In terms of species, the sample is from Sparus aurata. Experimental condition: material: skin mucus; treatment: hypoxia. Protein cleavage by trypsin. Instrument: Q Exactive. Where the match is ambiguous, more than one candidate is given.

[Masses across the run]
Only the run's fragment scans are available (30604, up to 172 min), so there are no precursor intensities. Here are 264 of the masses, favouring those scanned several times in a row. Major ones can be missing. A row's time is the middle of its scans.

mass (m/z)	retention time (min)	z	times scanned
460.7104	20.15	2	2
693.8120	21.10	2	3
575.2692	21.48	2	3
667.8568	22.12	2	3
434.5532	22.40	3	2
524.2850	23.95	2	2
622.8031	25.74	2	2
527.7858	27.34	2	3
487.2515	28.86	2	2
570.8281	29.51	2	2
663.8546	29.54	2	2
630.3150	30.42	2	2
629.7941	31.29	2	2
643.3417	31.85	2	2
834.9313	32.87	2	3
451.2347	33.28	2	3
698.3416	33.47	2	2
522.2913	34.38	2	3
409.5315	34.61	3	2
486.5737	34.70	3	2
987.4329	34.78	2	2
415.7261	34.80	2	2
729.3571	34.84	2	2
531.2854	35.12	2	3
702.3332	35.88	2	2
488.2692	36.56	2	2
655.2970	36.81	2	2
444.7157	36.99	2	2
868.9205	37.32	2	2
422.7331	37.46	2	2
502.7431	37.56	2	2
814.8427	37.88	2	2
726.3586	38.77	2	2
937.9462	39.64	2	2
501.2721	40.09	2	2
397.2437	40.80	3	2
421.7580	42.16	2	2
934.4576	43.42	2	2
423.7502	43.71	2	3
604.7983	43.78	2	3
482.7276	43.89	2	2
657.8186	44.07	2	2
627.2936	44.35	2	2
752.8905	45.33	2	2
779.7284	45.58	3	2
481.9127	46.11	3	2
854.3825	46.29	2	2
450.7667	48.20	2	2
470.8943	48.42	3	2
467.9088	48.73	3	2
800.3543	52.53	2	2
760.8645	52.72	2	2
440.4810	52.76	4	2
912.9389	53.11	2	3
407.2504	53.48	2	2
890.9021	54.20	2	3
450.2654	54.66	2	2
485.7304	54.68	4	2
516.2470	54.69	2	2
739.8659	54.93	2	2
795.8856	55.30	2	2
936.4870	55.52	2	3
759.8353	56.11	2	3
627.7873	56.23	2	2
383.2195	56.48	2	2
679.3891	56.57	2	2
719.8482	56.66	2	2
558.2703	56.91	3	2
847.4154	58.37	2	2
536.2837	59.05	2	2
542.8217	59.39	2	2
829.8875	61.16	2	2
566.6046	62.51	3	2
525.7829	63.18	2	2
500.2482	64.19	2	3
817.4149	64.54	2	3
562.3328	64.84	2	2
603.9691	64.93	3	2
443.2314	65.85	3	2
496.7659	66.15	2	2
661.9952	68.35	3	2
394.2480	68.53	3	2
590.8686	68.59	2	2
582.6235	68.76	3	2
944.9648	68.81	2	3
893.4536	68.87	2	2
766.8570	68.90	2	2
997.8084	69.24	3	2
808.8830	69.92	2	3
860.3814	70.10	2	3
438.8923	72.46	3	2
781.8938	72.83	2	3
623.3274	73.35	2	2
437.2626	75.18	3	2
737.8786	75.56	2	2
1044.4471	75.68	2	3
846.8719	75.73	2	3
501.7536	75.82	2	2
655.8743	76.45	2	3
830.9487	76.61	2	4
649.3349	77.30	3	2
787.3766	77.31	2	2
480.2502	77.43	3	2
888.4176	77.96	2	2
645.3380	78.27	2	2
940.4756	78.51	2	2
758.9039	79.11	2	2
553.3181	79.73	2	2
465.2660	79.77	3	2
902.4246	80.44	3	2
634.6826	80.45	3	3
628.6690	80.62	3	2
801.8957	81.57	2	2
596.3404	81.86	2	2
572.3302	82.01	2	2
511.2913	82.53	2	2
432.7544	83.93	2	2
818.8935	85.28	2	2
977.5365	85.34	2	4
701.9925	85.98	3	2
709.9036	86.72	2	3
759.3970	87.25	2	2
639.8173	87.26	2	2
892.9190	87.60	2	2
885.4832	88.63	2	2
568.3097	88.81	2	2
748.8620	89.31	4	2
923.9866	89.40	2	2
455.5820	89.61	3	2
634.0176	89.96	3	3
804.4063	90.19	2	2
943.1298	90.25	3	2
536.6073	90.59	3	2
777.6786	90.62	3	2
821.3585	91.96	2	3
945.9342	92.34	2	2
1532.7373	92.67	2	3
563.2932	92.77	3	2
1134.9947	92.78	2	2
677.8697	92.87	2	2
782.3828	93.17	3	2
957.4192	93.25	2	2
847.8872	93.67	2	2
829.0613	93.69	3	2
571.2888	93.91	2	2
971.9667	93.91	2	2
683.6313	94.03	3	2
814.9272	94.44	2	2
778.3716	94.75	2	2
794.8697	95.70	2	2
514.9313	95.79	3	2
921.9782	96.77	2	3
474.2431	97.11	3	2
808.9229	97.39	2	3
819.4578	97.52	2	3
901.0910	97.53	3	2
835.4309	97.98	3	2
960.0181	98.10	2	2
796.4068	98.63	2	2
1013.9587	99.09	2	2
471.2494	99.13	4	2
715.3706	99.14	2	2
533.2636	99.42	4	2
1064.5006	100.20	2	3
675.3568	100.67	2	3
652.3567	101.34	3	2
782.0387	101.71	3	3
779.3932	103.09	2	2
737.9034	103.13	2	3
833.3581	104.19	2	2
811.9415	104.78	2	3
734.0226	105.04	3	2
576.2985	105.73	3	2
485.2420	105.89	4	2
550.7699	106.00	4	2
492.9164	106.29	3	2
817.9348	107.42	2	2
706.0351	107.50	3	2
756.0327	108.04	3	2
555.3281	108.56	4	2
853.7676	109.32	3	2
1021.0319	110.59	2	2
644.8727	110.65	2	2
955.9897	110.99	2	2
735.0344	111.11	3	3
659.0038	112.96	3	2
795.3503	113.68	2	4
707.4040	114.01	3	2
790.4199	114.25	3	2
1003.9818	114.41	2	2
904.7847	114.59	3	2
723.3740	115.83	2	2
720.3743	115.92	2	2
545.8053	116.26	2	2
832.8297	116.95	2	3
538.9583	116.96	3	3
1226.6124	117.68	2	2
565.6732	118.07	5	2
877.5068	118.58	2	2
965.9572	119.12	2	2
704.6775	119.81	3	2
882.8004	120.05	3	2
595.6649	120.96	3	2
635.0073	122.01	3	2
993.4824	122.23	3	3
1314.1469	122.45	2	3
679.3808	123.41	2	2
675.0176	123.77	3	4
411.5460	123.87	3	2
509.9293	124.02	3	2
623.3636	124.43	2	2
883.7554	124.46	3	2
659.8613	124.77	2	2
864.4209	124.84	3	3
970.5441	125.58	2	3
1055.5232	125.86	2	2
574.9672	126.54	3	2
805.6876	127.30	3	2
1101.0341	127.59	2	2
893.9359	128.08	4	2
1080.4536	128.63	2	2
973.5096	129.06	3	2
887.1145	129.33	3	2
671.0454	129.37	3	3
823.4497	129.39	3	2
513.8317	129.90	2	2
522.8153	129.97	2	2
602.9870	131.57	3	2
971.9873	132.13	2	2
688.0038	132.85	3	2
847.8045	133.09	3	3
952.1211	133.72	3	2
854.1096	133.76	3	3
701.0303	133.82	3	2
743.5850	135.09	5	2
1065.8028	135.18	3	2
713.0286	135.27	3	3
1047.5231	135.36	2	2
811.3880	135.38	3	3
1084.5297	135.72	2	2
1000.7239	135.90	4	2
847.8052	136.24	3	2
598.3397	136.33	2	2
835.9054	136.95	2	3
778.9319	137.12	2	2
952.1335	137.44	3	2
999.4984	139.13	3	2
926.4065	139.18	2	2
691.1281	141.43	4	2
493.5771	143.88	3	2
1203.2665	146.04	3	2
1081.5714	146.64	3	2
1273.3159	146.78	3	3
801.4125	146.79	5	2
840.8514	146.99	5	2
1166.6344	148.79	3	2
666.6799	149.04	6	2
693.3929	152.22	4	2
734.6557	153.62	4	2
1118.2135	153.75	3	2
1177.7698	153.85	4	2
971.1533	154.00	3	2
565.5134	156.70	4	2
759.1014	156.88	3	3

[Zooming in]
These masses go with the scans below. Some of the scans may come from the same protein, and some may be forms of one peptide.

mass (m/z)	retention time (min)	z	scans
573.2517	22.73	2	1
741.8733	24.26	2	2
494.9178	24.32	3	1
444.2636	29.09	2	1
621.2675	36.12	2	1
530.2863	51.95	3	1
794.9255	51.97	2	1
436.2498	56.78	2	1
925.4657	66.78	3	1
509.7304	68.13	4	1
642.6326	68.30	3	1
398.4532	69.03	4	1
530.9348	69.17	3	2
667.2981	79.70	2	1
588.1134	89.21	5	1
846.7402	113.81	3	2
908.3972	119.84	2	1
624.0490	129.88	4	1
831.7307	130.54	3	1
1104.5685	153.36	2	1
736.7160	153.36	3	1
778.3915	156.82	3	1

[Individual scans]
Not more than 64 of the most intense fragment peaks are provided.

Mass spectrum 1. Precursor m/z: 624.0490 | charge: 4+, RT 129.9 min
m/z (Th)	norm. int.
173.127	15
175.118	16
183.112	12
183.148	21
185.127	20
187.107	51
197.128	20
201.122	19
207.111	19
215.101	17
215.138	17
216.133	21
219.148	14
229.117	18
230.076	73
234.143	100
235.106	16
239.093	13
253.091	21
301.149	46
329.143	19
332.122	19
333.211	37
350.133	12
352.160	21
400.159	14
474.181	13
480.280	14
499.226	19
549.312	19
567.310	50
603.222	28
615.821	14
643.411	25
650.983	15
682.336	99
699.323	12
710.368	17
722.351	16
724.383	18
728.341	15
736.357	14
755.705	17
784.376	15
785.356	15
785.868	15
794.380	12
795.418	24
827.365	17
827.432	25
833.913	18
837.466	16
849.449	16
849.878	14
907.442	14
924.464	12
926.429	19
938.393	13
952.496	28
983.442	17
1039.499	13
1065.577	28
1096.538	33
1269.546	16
Best match: GGDVVDHFVGIKDDDELDSFVSK
Reliability: 99%
Protein: Thioredoxin, mitochondrial (TXN2, A0A671YHG0)
Matched peaks: 234.14 y2; 682.34 y6; 230.08 b3; 187.11 int VS; 567.31 y5; 301.15 a4; 333.21 y3; 1096.54 b11; 795.42 y7; 253.09 int DH; 216.13 y2-H2O; 352.16 int VDH; 332.12 int DSF-H2O; 329.14 b4; 499.23 int VDHF; 207.11 int SF-CO; 926.43 b9; 201.12 int LD-CO; 833.91 y15^2+; 229.12 int LD; 827.37 b8; 983.44 b10; 215.10 int DV; 235.11 int SF; 722.35 y19^3+; 1269.55 y11; 785.36 b15^2+; 650.98 y17^3+; 784.38 y14^2+; 480.28 y4; 849.88 b16^2+; 400.16 int DHF; 907.44 y16^2+; 1039.50 y9; 474.18 int KDDD; 699.32 y12^2+; 924.46 y8; 350.13 int DSF

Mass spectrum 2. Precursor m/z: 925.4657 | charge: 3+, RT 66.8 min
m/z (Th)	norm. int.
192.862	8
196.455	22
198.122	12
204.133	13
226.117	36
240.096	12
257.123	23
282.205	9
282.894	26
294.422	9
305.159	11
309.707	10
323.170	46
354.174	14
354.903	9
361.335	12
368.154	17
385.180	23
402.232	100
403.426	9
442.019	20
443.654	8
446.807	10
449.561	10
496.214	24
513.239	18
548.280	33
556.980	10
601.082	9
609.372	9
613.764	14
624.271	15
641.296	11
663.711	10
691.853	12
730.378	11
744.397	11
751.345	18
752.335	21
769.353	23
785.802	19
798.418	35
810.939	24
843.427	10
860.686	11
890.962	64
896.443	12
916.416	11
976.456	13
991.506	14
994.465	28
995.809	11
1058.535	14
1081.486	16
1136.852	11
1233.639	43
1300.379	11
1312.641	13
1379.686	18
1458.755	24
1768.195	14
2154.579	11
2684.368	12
Best match: QQQQQQPQPPQPQPQQYTTIPTGK
Reliability: 90%
Protein: Si:ch211-198a12.6 (si:ch211-198a12.6, A0A671YNQ0)
Matched peaks: 402.23 y4; 890.96 y16^2+; 323.17 int PQP; 1233.64 y11; 226.12 int QP; 548.28 int PQPPQ; 994.47 b8; 496.21 b4-NH3; 1458.76 y13; 385.18 b3; 257.12 b2; 769.35 b6; 752.34 b6-NH3; 513.24 b4; 751.35 b6-H2O; 368.15 b3-NH3; 624.27 b5-NH3; 1058.54 y19-H2O^2+; 991.51 y9-NH3; 354.17 int QQP; 204.13 y2; 976.46 b8-H2O; 198.12 int QP-CO; 240.10 b2-NH3; 641.30 b5

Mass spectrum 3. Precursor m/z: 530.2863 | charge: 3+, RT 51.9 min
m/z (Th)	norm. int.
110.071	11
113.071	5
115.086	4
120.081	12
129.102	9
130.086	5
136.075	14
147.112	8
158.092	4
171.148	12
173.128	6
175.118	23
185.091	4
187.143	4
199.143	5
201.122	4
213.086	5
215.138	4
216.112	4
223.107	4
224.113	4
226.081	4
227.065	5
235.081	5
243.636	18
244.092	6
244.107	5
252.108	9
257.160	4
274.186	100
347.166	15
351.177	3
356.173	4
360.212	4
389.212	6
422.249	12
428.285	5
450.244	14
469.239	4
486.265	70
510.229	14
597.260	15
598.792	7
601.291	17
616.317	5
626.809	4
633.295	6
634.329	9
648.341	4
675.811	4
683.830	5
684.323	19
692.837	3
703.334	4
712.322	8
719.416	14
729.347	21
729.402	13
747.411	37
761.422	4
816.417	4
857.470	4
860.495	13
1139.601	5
Best match: VVNHPSLIQDPDVR
Reliability: 99%
Protein: Sorting nexin-1 (SNX1, A0A671VPE9)
Matched peaks: 274.19 y2; 486.27 y4; 747.41 b7; 175.12 y1; 729.35 y6; 243.64 y4^2+; 601.29 y5; 450.24 b4; 719.42 a7; 729.40 b7-H2O; 860.50 b8; 422.25 a4; 171.15 a2; 110.07 immonium H; 252.11 int NH; 634.33 b6; 712.32 y6-NH3; 173.13 int SL-CO; 389.21 y3; 244.09 int QD; 1139.60 y10; 213.09 int DP; 616.32 b6-H2O; 199.14 b2; 201.12 int SL; 185.09 int PS; 469.24 y4-NH3; 224.11 int NH-CO; 158.09 y1-NH3; 356.17 y6-H2O^2+; 257.16 y2-NH3; 351.18 int VNH

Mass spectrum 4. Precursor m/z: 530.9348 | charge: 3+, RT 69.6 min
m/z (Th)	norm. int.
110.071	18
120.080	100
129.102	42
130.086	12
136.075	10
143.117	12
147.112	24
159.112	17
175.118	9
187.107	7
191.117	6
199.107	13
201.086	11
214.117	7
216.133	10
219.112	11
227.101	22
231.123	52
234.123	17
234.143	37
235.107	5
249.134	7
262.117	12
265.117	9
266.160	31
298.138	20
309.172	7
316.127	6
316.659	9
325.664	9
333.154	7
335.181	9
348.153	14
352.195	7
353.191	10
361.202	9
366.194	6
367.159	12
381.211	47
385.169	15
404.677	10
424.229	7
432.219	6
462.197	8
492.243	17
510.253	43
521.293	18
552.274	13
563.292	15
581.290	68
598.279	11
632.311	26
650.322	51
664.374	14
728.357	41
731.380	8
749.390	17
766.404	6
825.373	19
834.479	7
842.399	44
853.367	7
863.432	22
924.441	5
Best match: KHPEASVNFAEFSK
Reliability: 99%
Protein: High mobility group-T protein-like (LOC115594324, A0A671YGC2)
Matched peaks: 120.08 immonium F; 581.29 y5; 650.32 b6; 381.21 y3; 842.40 y7; 510.25 y4; 129.10 y1-H2O; 728.36 y6; 234.14 y2; 266.16 b2; 632.31 b6-H2O; 147.11 y1; 863.43 b8; 227.10 int PE; 298.14 int PEA; 825.37 y7-NH3; 110.07 immonium H; 234.12 int NF-CO; 492.24 y4-H2O; 159.11 int SV-CO; 749.39 b7; 385.17 int PEAS; 563.29 b5; 348.15 int FAE; 199.11 int PE-CO; 130.09 y1-NH3; 262.12 int NF; 201.09 int EA; 598.28 int PEASVN; 219.11 int FA; 216.13 y2-H2O; 325.66 b6^2+; 316.66 b6-H2O^2+; 731.38 b7-H2O; 462.20 int NFAE; 187.11 int SV; 333.15 int NFA; 214.12 int VN; 249.13 b2-NH3; 191.12 int FA-CO; 432.22 b8^2+; 366.19 b7-H2O^2+; 924.44 y8-NH3; 235.11 int FS

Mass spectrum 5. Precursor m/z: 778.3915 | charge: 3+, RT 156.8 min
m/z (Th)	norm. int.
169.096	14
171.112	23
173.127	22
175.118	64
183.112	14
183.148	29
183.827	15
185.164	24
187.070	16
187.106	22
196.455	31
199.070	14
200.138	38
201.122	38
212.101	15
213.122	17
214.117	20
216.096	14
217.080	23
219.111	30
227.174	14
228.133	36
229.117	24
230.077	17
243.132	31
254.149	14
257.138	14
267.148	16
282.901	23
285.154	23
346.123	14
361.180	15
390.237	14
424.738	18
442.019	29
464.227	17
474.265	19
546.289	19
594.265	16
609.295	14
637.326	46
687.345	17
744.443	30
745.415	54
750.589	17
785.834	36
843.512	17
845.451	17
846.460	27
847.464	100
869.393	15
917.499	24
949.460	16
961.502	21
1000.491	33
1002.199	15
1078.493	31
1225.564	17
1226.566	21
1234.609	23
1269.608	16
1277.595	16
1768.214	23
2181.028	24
Best match: LGLYHSMFEFFNPLYLADR
Reliability: 90%
Protein: Alpha-L-fucosidase (FUCA1, A0A671U1Y4)
Matched peaks: 847.46 y7; 175.12 y1; 637.33 y5; 1078.49 b9; 171.11 b2; 1226.57 b10 13C; 961.50 y8; 474.27 y4; 1225.56 b10; 949.46 b8; 361.18 y3; 390.24 int LYL

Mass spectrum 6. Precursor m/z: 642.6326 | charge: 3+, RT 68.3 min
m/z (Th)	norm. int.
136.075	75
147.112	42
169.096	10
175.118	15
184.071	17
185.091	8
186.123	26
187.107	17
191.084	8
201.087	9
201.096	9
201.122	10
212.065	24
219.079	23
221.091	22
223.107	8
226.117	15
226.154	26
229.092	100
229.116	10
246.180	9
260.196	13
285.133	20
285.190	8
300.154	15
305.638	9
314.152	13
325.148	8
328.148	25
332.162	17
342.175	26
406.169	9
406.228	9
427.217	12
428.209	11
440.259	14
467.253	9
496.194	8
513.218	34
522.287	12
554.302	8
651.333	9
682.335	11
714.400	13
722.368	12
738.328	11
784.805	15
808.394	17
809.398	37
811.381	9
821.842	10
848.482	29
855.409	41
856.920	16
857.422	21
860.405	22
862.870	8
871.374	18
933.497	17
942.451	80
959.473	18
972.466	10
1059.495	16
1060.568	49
Best match: no reliable match

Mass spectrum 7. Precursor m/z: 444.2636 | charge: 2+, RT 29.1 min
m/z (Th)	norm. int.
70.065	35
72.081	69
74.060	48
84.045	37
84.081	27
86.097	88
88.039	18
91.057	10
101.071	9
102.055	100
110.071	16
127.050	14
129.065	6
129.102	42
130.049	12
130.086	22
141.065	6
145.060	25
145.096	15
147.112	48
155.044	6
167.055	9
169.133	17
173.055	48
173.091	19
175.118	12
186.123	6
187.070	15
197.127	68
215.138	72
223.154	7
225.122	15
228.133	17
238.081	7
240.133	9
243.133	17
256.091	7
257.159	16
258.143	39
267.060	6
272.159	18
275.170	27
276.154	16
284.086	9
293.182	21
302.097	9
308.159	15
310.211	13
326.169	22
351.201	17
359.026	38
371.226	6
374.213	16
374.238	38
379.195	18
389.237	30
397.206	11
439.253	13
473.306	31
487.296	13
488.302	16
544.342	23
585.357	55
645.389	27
Best match: ELTAVVQK
Reliability: 99%
Protein: DNA-(apurinic or apyrimidinic site) lyase (rps3, A0A671UC86)
Matched peaks: 102.06 a1; 86.10 immonium L/I; 215.14 a2; 72.08 immonium V; 147.11 y1; 74.06 immonium T; 129.10 y1-H2O; 258.14 y2-NH3; 374.24 y3; 84.05 immonium E-H2O; 473.31 y4; 645.39 y6; 84.08 immonium K-NH3; 275.17 y2; 544.34 y5; 326.17 b3-H2O; 130.09 y1-NH3; 173.09 int TA; 272.16 int TAV; 228.13 int VQ; 243.13 b2; 257.16 y2-H2O; 145.10 int TA-CO; 225.12 b2-H2O; 397.21 b4-H2O; 101.07 immonium Q; 371.23 y7-NH3^2+
Looks chimeric with: DGEPVLEK [z=2] - 173.06 b2; 276.15 y2; 302.10 b3; 389.24 y3; 488.30 y4; 585.36 y5

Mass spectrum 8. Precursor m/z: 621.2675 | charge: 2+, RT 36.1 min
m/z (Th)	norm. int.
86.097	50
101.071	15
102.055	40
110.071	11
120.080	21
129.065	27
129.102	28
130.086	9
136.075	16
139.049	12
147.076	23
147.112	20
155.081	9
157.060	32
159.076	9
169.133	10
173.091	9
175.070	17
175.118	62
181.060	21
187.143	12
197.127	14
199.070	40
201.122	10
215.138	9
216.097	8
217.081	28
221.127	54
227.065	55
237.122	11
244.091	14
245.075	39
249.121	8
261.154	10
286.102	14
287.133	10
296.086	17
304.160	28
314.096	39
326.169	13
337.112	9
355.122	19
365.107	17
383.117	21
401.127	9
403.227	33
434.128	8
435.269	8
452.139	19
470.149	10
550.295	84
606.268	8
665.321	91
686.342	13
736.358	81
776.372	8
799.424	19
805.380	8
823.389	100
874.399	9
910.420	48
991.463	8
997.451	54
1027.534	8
Best match: EDSSSADFVER
Reliability: 99%
Protein: Sorting nexin-1 (SNX1, A0A671VPE9)
Matched peaks: 823.39 y7; 665.32 y5; 550.30 y4; 736.36 y6; 175.12 y1; 227.07 b2-H2O; 997.45 y9; 910.42 y8; 102.06 a1; 245.08 b2; 314.10 b3-H2O; 403.23 y3; 157.06 int SS-H2O; 217.08 a2; 304.16 y2; 147.08 int SS-CO; 120.08 immonium F; 175.07 int SS; 287.13 y2-NH3; 401.13 b4-H2O; 159.08 int SA; 805.38 y7-H2O

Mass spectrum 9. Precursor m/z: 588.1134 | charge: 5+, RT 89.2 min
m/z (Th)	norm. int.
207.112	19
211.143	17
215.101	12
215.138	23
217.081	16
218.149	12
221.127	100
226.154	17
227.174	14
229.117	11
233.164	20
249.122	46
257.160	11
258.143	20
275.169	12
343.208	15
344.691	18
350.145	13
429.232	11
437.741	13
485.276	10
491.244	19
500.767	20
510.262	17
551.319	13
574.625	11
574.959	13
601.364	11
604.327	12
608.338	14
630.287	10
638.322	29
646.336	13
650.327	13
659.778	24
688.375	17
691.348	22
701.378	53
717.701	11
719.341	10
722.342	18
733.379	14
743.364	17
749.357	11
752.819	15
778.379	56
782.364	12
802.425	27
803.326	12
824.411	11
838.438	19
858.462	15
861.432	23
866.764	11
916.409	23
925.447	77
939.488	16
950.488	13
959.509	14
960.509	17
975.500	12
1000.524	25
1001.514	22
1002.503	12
Best match: KPLPDHVSIVEPKEETHPTTPISEQK
Reliability: 99%
Protein: DNA-(apurinic or apyrimidinic site) lyase (rps3, A0A671UC86)
Matched peaks: 701.38 y6; 802.43 y7; 1000.52 y9; 861.43 y15^2+; 258.14 y2-NH3; 500.77 y9^2+; 491.24 y4; 344.69 b6^2+; 722.34 int PKEETH; 226.15 b2; 688.38 b6; 608.34 b11^2+; 551.32 b5; 437.74 b8^2+; 574.96 y15^3+ 13C; 646.34 b17^3+; 350.15 int PDH; 604.33 y5; 275.17 y2; 866.76 y23^3+; 574.63 y15^3+; 429.23 b8-NH3^2+; 257.16 y2-H2O; 485.28 b9-H2O^2+

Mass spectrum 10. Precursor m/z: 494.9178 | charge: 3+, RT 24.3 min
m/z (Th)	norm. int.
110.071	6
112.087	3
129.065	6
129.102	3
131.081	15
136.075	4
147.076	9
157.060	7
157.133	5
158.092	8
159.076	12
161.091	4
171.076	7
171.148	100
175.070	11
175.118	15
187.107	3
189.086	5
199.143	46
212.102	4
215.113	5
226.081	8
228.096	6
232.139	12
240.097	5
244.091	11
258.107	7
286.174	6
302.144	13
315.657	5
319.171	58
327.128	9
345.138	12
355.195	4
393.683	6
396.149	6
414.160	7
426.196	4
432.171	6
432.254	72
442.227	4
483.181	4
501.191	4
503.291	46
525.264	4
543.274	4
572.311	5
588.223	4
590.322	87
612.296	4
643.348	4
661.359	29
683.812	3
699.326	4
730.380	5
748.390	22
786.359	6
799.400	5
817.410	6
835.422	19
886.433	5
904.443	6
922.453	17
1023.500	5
Best match: VVSSSTSSSASAISGR
Reliability: 99%
Protein: Keratin, type I cytoskeletal 13-like (LOC115575999, A0A671WDD1) (or a close relative)
Matched peaks: 171.15 a2; 590.32 y6; 432.25 y4; 319.17 y3; 199.14 b2; 503.29 y5; 661.36 y7; 748.39 y8; 835.42 y9; 922.45 y10; 131.08 int SA-CO; 175.12 y1; 302.14 y3-NH3; 159.08 int SA; 232.14 y2; 175.07 int SS; 147.08 int SS-CO; 158.09 y1-NH3; 171.08 int ST-H2O; 157.06 int SS-H2O; 817.41 y9-H2O; 904.44 y10-H2O; 286.17 b3; 730.38 y8-H2O; 572.31 y6-H2O; 215.11 y2-NH3; 189.09 int ST; 1023.50 y11; 442.23 b5-H2O; 161.09 int ST-CO; 355.20 b4-H2O; 543.27 b6-H2O; 643.35 y7-H2O; 187.11 int VS; 112.09 immonium R-NH3

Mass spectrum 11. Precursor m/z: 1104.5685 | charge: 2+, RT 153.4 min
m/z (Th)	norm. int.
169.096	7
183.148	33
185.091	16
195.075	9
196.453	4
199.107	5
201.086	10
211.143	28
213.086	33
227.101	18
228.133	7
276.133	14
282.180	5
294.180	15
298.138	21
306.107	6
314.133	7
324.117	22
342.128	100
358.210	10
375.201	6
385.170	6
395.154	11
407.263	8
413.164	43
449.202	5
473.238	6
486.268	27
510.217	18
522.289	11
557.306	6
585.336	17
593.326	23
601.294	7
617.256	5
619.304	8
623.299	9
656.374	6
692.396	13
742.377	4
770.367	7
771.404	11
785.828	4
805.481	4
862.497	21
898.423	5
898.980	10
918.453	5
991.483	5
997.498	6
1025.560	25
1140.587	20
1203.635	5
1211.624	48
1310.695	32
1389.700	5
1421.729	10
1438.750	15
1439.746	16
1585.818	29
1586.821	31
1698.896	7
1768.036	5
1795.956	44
Best match: DPEAPIFQVADYGLVADLFK
Reliability: 99%
Protein: Electron transfer flavoprotein subunit alpha, mitochondrial (ETFA, A0A671XRW6)
Matched peaks: 342.13 b3; 1211.62 y11; 1795.96 y16; 413.16 b4; 183.15 int PI-CO; 213.09 b2; 1310.70 y12; 1586.82 y14 13C; 1585.82 y14; 211.14 int PI; 486.27 int PIFQ; 1025.56 y9; 593.33 y5; 324.12 b3-H2O; 298.14 int PEA; 862.50 y8; 1140.59 y10; 227.10 int PE; 510.22 b5; 585.34 int PIFQV; 185.09 a2; 1439.75 y13 13C; 1438.75 y13; 294.18 y2; 276.13 int FQ; 692.40 y6; 395.15 b4-H2O; 522.29 y4; 358.21 int PIF; 1421.73 y13-NH3; 201.09 int EA; 195.08 b2-H2O; 623.30 b6; 407.26 y3; 169.10 int AP; 770.37 b7; 228.13 int QV; 314.13 a3; 1698.90 y15; 375.20 int FQV; 385.17 a4; 997.50 b9; 656.37 int PIFQVA; 898.42 b8; 199.11 int PE-CO; 282.18 int API; 449.20 int VADY; 742.38 a7; 805.48 y7

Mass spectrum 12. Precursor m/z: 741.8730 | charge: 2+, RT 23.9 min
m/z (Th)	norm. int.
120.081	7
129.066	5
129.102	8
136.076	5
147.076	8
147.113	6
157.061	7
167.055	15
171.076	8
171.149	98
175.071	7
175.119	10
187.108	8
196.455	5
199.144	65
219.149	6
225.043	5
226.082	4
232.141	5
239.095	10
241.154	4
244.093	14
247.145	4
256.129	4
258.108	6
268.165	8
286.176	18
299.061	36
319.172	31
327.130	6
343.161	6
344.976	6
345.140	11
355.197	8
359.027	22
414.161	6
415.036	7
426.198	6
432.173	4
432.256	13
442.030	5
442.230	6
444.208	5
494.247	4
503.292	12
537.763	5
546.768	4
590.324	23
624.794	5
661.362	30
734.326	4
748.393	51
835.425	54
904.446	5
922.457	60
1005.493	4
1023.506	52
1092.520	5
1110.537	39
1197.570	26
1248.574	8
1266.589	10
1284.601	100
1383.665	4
The same neutral mass as scan 10, at another charge and at about the same time. Shared peaks include scan 10's y4, y5, y6, y7, y8, y9, y10 and y11.
Best match: VVSSSTSSSASAISGR
Reliability: 99%
Protein: Keratin, type I cytoskeletal 13-like (LOC115575999, A0A671WDD1) (or a close relative)
Matched peaks: 1284.60 y14; 171.15 a2; 199.14 b2; 922.46 y10; 835.43 y9; 1023.51 y11; 748.39 y8; 1110.54 y12; 319.17 y3; 661.36 y7; 1197.57 y13; 590.32 y6; 286.18 b3; 432.26 y4; 503.29 y5; 175.12 y1; 1266.59 y14-H2O; 147.08 int SS-CO; 268.17 b3-H2O; 355.20 b4-H2O; 187.11 int VS; 157.06 int SS-H2O; 175.07 int SS; 442.23 b5-H2O; 904.45 y10-H2O; 232.14 y2; 1092.52 y12-H2O; 1383.67 y15; 546.77 y12-H2O^2+; 1005.49 y11-H2O

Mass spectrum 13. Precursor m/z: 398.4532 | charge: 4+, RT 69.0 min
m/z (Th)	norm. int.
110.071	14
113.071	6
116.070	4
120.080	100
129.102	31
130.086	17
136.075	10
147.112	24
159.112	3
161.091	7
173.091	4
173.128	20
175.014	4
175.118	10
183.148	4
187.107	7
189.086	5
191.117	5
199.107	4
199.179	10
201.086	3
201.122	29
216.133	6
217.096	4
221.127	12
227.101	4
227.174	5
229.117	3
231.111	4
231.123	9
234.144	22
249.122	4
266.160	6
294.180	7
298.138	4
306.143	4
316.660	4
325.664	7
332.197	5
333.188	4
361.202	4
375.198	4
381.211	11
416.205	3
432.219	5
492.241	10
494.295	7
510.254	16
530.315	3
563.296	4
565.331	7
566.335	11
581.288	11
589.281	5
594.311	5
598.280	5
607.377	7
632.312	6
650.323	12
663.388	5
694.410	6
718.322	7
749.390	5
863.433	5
The same neutral mass as scan 4, in a different charge state. Recurring here: that scan's b7, b8, b8^2+, y1, y2, y3, y4 and y5.
Best match: KHPEASVNFAEFSK
Reliability: 99%
Protein: High mobility group-T protein-like (LOC115594324, A0A671YGC2)
Matched peaks: 120.08 immonium F; 129.10 y1-H2O; 147.11 y1; 234.14 y2; 130.09 y1-NH3; 510.25 y4; 110.07 immonium H; 650.32 b6; 381.21 y3; 581.29 y5; 492.24 y4-H2O; 325.66 b6^2+; 187.11 int SV; 216.13 y2-H2O; 266.16 b2; 632.31 b6-H2O; 863.43 b8; 749.39 b7; 432.22 b8^2+; 598.28 int PEASVN; 563.30 b5; 298.14 int PEA; 375.20 b7^2+; 199.11 int PE-CO; 316.66 b6-H2O^2+; 173.09 int EA-CO; 227.10 int PE; 159.11 int SV-CO; 201.09 int EA

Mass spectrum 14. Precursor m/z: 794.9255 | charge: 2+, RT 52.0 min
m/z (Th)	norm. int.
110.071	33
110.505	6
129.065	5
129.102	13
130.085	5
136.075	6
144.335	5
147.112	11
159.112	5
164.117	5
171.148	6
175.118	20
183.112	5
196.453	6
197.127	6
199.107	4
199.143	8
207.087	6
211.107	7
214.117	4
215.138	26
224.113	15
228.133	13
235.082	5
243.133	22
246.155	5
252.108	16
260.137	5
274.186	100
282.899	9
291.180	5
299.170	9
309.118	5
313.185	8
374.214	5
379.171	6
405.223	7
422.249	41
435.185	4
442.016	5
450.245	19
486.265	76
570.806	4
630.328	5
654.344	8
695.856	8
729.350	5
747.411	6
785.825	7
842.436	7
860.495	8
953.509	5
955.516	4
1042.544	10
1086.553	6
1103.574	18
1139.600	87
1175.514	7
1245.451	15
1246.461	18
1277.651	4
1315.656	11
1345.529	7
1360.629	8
Same neutral mass as scan 3, in a different charge state and at about the same time. Recurring here: scan 3's b4, b7, b8, y1, y2, y4, y6 and y10.
Best match: VVNHPSLIQDPDVR
Reliability: 99%
Protein: Sorting nexin-1 (SNX1, A0A671VPE9)
Matched peaks: 274.19 y2; 1139.60 y10; 486.27 y4; 422.25 a4; 110.07 immonium H; 175.12 y1; 450.25 b4; 1103.57 b10; 252.11 int NH; 224.11 int NH-CO; 1315.66 b12; 1042.54 y9; 313.19 b3; 654.34 int PSLIQD; 199.14 b2; 695.86 y12^2+; 860.50 b8; 842.44 y7; 747.41 b7; 1086.55 b10-NH3; 171.15 a2; 729.35 y6; 214.12 int VN; 955.52 y8

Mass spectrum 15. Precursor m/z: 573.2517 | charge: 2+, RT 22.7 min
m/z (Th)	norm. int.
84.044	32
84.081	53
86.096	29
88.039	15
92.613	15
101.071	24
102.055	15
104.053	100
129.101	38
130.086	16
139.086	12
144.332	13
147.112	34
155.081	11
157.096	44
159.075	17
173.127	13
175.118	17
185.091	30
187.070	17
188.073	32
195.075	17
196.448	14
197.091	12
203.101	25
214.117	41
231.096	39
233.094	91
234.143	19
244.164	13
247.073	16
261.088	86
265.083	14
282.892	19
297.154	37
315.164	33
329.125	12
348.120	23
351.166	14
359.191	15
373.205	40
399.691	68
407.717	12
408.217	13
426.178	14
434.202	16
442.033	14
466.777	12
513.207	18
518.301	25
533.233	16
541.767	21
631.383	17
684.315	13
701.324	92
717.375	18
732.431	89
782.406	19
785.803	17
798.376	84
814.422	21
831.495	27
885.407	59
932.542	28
Best match: MESPPAC(cam)PEK
Reliability: 99%
Protein: Tyrosine-protein kinase (ZAP70, A0A671XK92)
Matched peaks: 104.05 immonium M; 701.32 y6; 233.09 a2; 261.09 b2; 798.38 y7; 399.69 y7^2+; 885.41 y8; 84.08 immonium K-NH3; 157.10 int SP-CO; 373.21 y3; 129.10 y1-H2O; 147.11 y1; 84.04 immonium E-H2O; 185.09 int SP; 348.12 b3; 130.09 y1-NH3; 533.23 y4; 434.20 y8-H2O^2+; 102.06 immonium E; 426.18 int PPAC(cam); 351.17 y6^2+; 329.13 int PAC(cam)
Looks chimeric with: VNTVTITNRK [z=2] - 214.12 b2; 315.16 b3; 518.30 y4; 631.38 y5; 732.43 y6; 831.50 y7; 932.54 y8

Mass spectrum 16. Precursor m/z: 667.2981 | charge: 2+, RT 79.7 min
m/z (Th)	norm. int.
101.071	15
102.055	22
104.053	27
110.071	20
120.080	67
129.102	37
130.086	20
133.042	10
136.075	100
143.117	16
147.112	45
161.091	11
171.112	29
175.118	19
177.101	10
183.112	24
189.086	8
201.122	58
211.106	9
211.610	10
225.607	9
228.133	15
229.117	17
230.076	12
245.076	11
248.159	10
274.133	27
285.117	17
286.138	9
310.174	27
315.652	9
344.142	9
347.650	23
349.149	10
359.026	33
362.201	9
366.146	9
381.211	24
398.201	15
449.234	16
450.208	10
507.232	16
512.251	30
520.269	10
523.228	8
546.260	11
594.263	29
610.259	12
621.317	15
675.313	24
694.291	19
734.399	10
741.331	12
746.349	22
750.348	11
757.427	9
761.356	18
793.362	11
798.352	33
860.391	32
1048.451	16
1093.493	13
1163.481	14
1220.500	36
Best match: IGDGMNAYMAYK
Reliability: 99%
Protein: Sorting nexin-1 (SNX1, A0A671VPE9)
Matched peaks: 136.08 immonium Y; 147.11 y1; 129.10 y1-H2O; 1220.50 y11; 860.39 y7; 512.25 y4; 171.11 b2; 310.17 y2; 104.05 immonium M; 381.21 y3; 675.31 y5; 746.35 y6; 130.09 y1-NH3; 143.12 a2; 1048.45 y9; 1163.48 y10; 230.08 int GDG; 349.15 int NAY; 286.14 b3; 366.15 int AYM

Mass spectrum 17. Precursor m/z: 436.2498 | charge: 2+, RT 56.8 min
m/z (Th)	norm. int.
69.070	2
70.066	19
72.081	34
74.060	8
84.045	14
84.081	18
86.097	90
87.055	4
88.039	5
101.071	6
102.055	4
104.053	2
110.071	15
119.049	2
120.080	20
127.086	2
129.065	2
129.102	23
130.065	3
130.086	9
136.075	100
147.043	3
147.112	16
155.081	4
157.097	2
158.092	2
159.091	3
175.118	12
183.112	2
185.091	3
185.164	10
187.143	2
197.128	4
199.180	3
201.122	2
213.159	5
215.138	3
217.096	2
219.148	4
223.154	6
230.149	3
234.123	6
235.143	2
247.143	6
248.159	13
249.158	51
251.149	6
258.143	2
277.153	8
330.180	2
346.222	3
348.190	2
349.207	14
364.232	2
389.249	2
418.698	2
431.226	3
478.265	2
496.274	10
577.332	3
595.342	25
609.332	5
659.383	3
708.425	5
Best match: YIVFTTK
Reliability: 99%
Protein: Alpha-L-fucosidase (FUCA1, A0A671U1Y4)
Matched peaks: 136.08 immonium Y; 86.10 immonium L/I; 249.16 a2; 72.08 immonium V; 595.34 y5; 129.10 y1-H2O; 120.08 immonium F; 84.08 immonium K-NH3; 147.11 y1; 349.21 y3; 248.16 y2; 185.16 int IV-CO; 496.27 y4; 130.09 y1-NH3; 74.06 immonium T; 277.15 b2; 247.14 int VF; 708.43 y6; 213.16 int IV; 219.15 int VF-CO; 230.15 y2-H2O; 577.33 y5-H2O; 330.18 int VFT-H2O; 478.27 y4-H2O; 348.19 int VFT

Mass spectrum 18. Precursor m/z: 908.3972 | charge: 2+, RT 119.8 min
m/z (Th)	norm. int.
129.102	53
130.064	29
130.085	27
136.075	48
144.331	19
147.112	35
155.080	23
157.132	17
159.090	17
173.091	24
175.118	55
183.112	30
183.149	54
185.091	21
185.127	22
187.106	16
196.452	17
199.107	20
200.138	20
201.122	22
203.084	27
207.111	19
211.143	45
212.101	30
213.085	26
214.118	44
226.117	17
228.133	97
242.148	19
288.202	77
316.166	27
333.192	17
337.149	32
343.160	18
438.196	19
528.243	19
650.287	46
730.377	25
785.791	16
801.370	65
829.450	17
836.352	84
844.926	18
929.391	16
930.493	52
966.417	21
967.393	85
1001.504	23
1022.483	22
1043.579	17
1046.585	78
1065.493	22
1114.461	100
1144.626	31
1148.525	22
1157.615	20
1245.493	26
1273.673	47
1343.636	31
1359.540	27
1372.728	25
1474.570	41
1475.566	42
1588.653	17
Best match: GAVLDNMFMGESC(cam)DIR at M+1
Reliability: 99%
Protein: Complement component 6, duplicate 2 (LOC115592262, A0A671WTN8)
Matched peaks: 1114.46 y9; 228.13 b3; 967.39 y8; 836.35 y7; 288.20 y2; 175.12 y1; 650.29 y5; 1475.57 y12 13C; 1474.57 y12; 1359.54 y11; 1245.49 y10; 200.14 a3; 343.16 int LDN

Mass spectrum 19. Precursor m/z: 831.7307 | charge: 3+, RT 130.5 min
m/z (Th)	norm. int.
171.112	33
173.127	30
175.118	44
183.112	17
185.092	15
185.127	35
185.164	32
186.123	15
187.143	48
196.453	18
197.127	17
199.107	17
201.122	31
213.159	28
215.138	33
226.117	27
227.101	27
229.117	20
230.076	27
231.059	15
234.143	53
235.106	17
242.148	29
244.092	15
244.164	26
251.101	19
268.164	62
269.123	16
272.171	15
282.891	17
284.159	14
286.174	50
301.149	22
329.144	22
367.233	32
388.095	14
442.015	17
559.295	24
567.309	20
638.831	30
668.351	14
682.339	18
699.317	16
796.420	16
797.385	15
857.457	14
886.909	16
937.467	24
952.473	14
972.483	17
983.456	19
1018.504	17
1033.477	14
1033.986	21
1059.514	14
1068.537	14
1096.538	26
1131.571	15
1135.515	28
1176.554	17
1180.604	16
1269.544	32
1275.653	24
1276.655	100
The same neutral mass as scan 1, at another charge. Recurring here: that scan's b4, b10, b11, y2, y5, y6, y11 and y12^2+.
Best match: GGDVVDHFVGIKDDDELDSFVSK
Reliability: 90%
Protein: Thioredoxin, mitochondrial (TXN2, A0A671YHG0)
Matched peaks: 234.14 y2; 1269.54 y11; 230.08 b3; 1096.54 b11; 329.14 b4; 301.15 a4; 1033.99 y18^2+ 13C; 567.31 y5; 983.46 b10; 682.34 y6; 699.32 y12^2+; 1068.54 a11; 284.16 y5^2+; 1033.48 y18^2+

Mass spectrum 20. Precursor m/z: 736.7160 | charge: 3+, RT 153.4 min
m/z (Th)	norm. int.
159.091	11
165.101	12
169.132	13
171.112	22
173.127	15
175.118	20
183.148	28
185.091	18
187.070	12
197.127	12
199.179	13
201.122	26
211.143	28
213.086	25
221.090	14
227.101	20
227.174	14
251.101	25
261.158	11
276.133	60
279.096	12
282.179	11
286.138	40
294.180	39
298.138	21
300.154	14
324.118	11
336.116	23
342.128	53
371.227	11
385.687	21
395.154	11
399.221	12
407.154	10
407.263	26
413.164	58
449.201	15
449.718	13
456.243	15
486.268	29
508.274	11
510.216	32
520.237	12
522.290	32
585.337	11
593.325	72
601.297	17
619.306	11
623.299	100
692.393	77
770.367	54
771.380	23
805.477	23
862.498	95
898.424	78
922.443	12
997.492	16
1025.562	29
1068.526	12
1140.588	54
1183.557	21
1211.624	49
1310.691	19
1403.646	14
Same neutral mass as scan 11, at another charge and at about the same time. Shared peaks include that scan's y5, y6, y7, y8, y9, y10, y11 and y12.
Best match: DPEAPIFQVADYGLVADLFK
Reliability: 98%
Protein: Electron transfer flavoprotein subunit alpha, mitochondrial (ETFA, A0A671XRW6)
Matched peaks: 623.30 b6; 862.50 y8; 898.42 b8; 692.39 y6; 593.33 y5; 276.13 int FQ; 413.16 b4; 770.37 b7; 1140.59 y10; 342.13 b3; 1211.62 y11; 286.14 int VAD; 294.18 y2; 522.29 y4; 510.22 b5; 486.27 int PIFQ; 1025.56 y9; 183.15 int PI-CO; 211.14 int PI; 407.26 y3; 213.09 b2; 251.10 int DY-CO; 805.48 y7; 336.12 int DYG; 171.11 int VA; 298.14 int PEA; 1183.56 b11; 227.10 int PE; 1310.69 y12; 185.09 a2; 997.49 b9; 449.20 int VADY; 300.15 int ADL; 221.09 int YG; 1403.65 b13; 279.10 int DY; 399.22 int LVAD; 1068.53 b10; 187.07 int AD; 585.34 int PIFQV; 324.12 b3-H2O; 395.15 b4-H2O; 508.27 int PEAPI; 261.16 int IF; 282.18 int API; 407.15 int ADYG

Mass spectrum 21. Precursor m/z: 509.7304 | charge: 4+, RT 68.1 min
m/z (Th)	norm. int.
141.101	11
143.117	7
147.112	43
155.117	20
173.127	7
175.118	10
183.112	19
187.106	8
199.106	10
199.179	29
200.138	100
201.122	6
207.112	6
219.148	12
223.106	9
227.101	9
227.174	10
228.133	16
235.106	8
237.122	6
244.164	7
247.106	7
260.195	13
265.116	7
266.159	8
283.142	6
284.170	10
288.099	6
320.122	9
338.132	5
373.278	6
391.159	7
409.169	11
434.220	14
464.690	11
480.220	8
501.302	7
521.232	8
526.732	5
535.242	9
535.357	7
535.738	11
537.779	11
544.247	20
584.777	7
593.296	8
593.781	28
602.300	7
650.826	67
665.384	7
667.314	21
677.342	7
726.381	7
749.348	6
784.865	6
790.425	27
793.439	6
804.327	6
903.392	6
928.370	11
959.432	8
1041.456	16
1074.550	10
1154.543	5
Best match: MSSYAYFVQTC(cam)REEHK
Reliability: 90%
Protein: High mobility group-T protein-like (LOC115594324, A0A671YGC2)
Matched peaks: 147.11 y1; 593.78 y9^2+; 667.31 y10^2+; 544.25 y8^2+; 409.17 int SSYA; 535.74 y8-NH3^2+; 284.17 y2; 535.24 y8-H2O^2+; 320.12 int SSY-H2O; 959.43 y7; 480.22 y7^2+; 266.16 y2-H2O; 584.78 y9-H2O^2+; 288.10 b3-H2O; 207.11 y3^2+; 338.13 int SSY
Looks chimeric with: NIPEGSHQYELLK [z=3] - 228.13 b2; 260.20 y2; 373.28 y3; 665.38 y5; 793.44 y6; 1074.55 y9

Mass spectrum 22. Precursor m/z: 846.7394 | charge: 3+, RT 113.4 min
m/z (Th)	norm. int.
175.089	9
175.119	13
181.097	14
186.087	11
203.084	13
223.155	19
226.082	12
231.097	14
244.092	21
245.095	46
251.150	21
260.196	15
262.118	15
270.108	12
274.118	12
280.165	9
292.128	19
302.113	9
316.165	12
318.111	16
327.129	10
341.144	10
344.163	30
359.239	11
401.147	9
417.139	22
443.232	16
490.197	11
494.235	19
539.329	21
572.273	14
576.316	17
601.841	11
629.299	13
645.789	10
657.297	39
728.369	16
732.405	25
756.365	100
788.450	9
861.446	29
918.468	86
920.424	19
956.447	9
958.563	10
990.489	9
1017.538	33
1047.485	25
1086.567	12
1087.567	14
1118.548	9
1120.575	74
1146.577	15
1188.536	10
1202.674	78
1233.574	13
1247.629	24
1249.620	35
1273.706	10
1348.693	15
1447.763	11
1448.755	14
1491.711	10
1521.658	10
Best match: unidentified

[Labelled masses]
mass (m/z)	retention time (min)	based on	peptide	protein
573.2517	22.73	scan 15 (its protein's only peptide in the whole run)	MESPPAC(cam)PEK	ZAP70 (rests on one peptide)
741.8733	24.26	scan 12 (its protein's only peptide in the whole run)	VVSSSTSSSASAISGR	Keratin, type I cytoskeletal 13-like (A0A671WDD1) (or a close relative) (rests on one peptide)
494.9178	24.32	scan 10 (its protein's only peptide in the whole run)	VVSSSTSSSASAISGR	Keratin, type I cytoskeletal 13-like (A0A671WDD1) (or a close relative) (rests on one peptide)
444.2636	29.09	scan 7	ELTAVVQK	rps3
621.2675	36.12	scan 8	EDSSSADFVER	SNX1
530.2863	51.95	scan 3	VVNHPSLIQDPDVR	SNX1
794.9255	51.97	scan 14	VVNHPSLIQDPDVR	SNX1
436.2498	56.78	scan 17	YIVFTTK	FUCA1
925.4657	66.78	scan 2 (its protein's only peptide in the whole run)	QQQQQQPQPPQPQPQQYTTIPTGK	si:ch211-198a12.6 (rests on one peptide)
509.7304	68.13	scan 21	MSSYAYFVQTC(cam)REEHK	High mobility group-T protein-like (A0A671YGC2)
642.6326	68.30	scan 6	unknown	-
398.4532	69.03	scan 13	KHPEASVNFAEFSK	High mobility group-T protein-like (A0A671YGC2)
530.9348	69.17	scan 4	KHPEASVNFAEFSK	High mobility group-T protein-like (A0A671YGC2)
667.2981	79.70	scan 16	IGDGMNAYMAYK	SNX1
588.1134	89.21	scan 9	KPLPDHVSIVEPKEETHPTTPISEQK	rps3
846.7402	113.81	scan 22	unknown	-
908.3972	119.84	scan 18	GAVLDNMFMGESC(cam)DIR at M+1	Complement component 6, duplicate 2 (A0A671WTN8)
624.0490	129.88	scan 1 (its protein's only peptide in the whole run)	GGDVVDHFVGIKDDDELDSFVSK	TXN2 (rests on one peptide)
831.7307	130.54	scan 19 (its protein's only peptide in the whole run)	GGDVVDHFVGIKDDDELDSFVSK	TXN2 (rests on one peptide)
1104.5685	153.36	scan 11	DPEAPIFQVADYGLVADLFK	ETFA
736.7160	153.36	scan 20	DPEAPIFQVADYGLVADLFK	ETFA
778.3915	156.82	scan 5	LGLYHSMFEFFNPLYLADR	FUCA1

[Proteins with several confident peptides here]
- Scans 3, 8, 14 and 16: 3 peptides of Sorting nexin-1 (SNX1, A0A671VPE9). These scans cover residues 444-455, 516-526 and 538-551 of its 811 residues.
- Scans 4, 13 and 21: 2 peptides of High mobility group-T protein-like (LOC115594324, A0A671YGC2). These scans cover residues 12-27 and 29-42 of its 206 residues.
- Scans 5 and 17: 2 peptides of Alpha-L-fucosidase (FUCA1, A0A671U1Y4). These scans cover residues 123-129 and 171-189 of its 458 residues.
- Scans 7 and 9: 2 peptides of DNA-(apurinic or apyrimidinic site) lyase (rps3, A0A671UC86). These scans cover residues 68-75 and 202-227 of its 245 residues.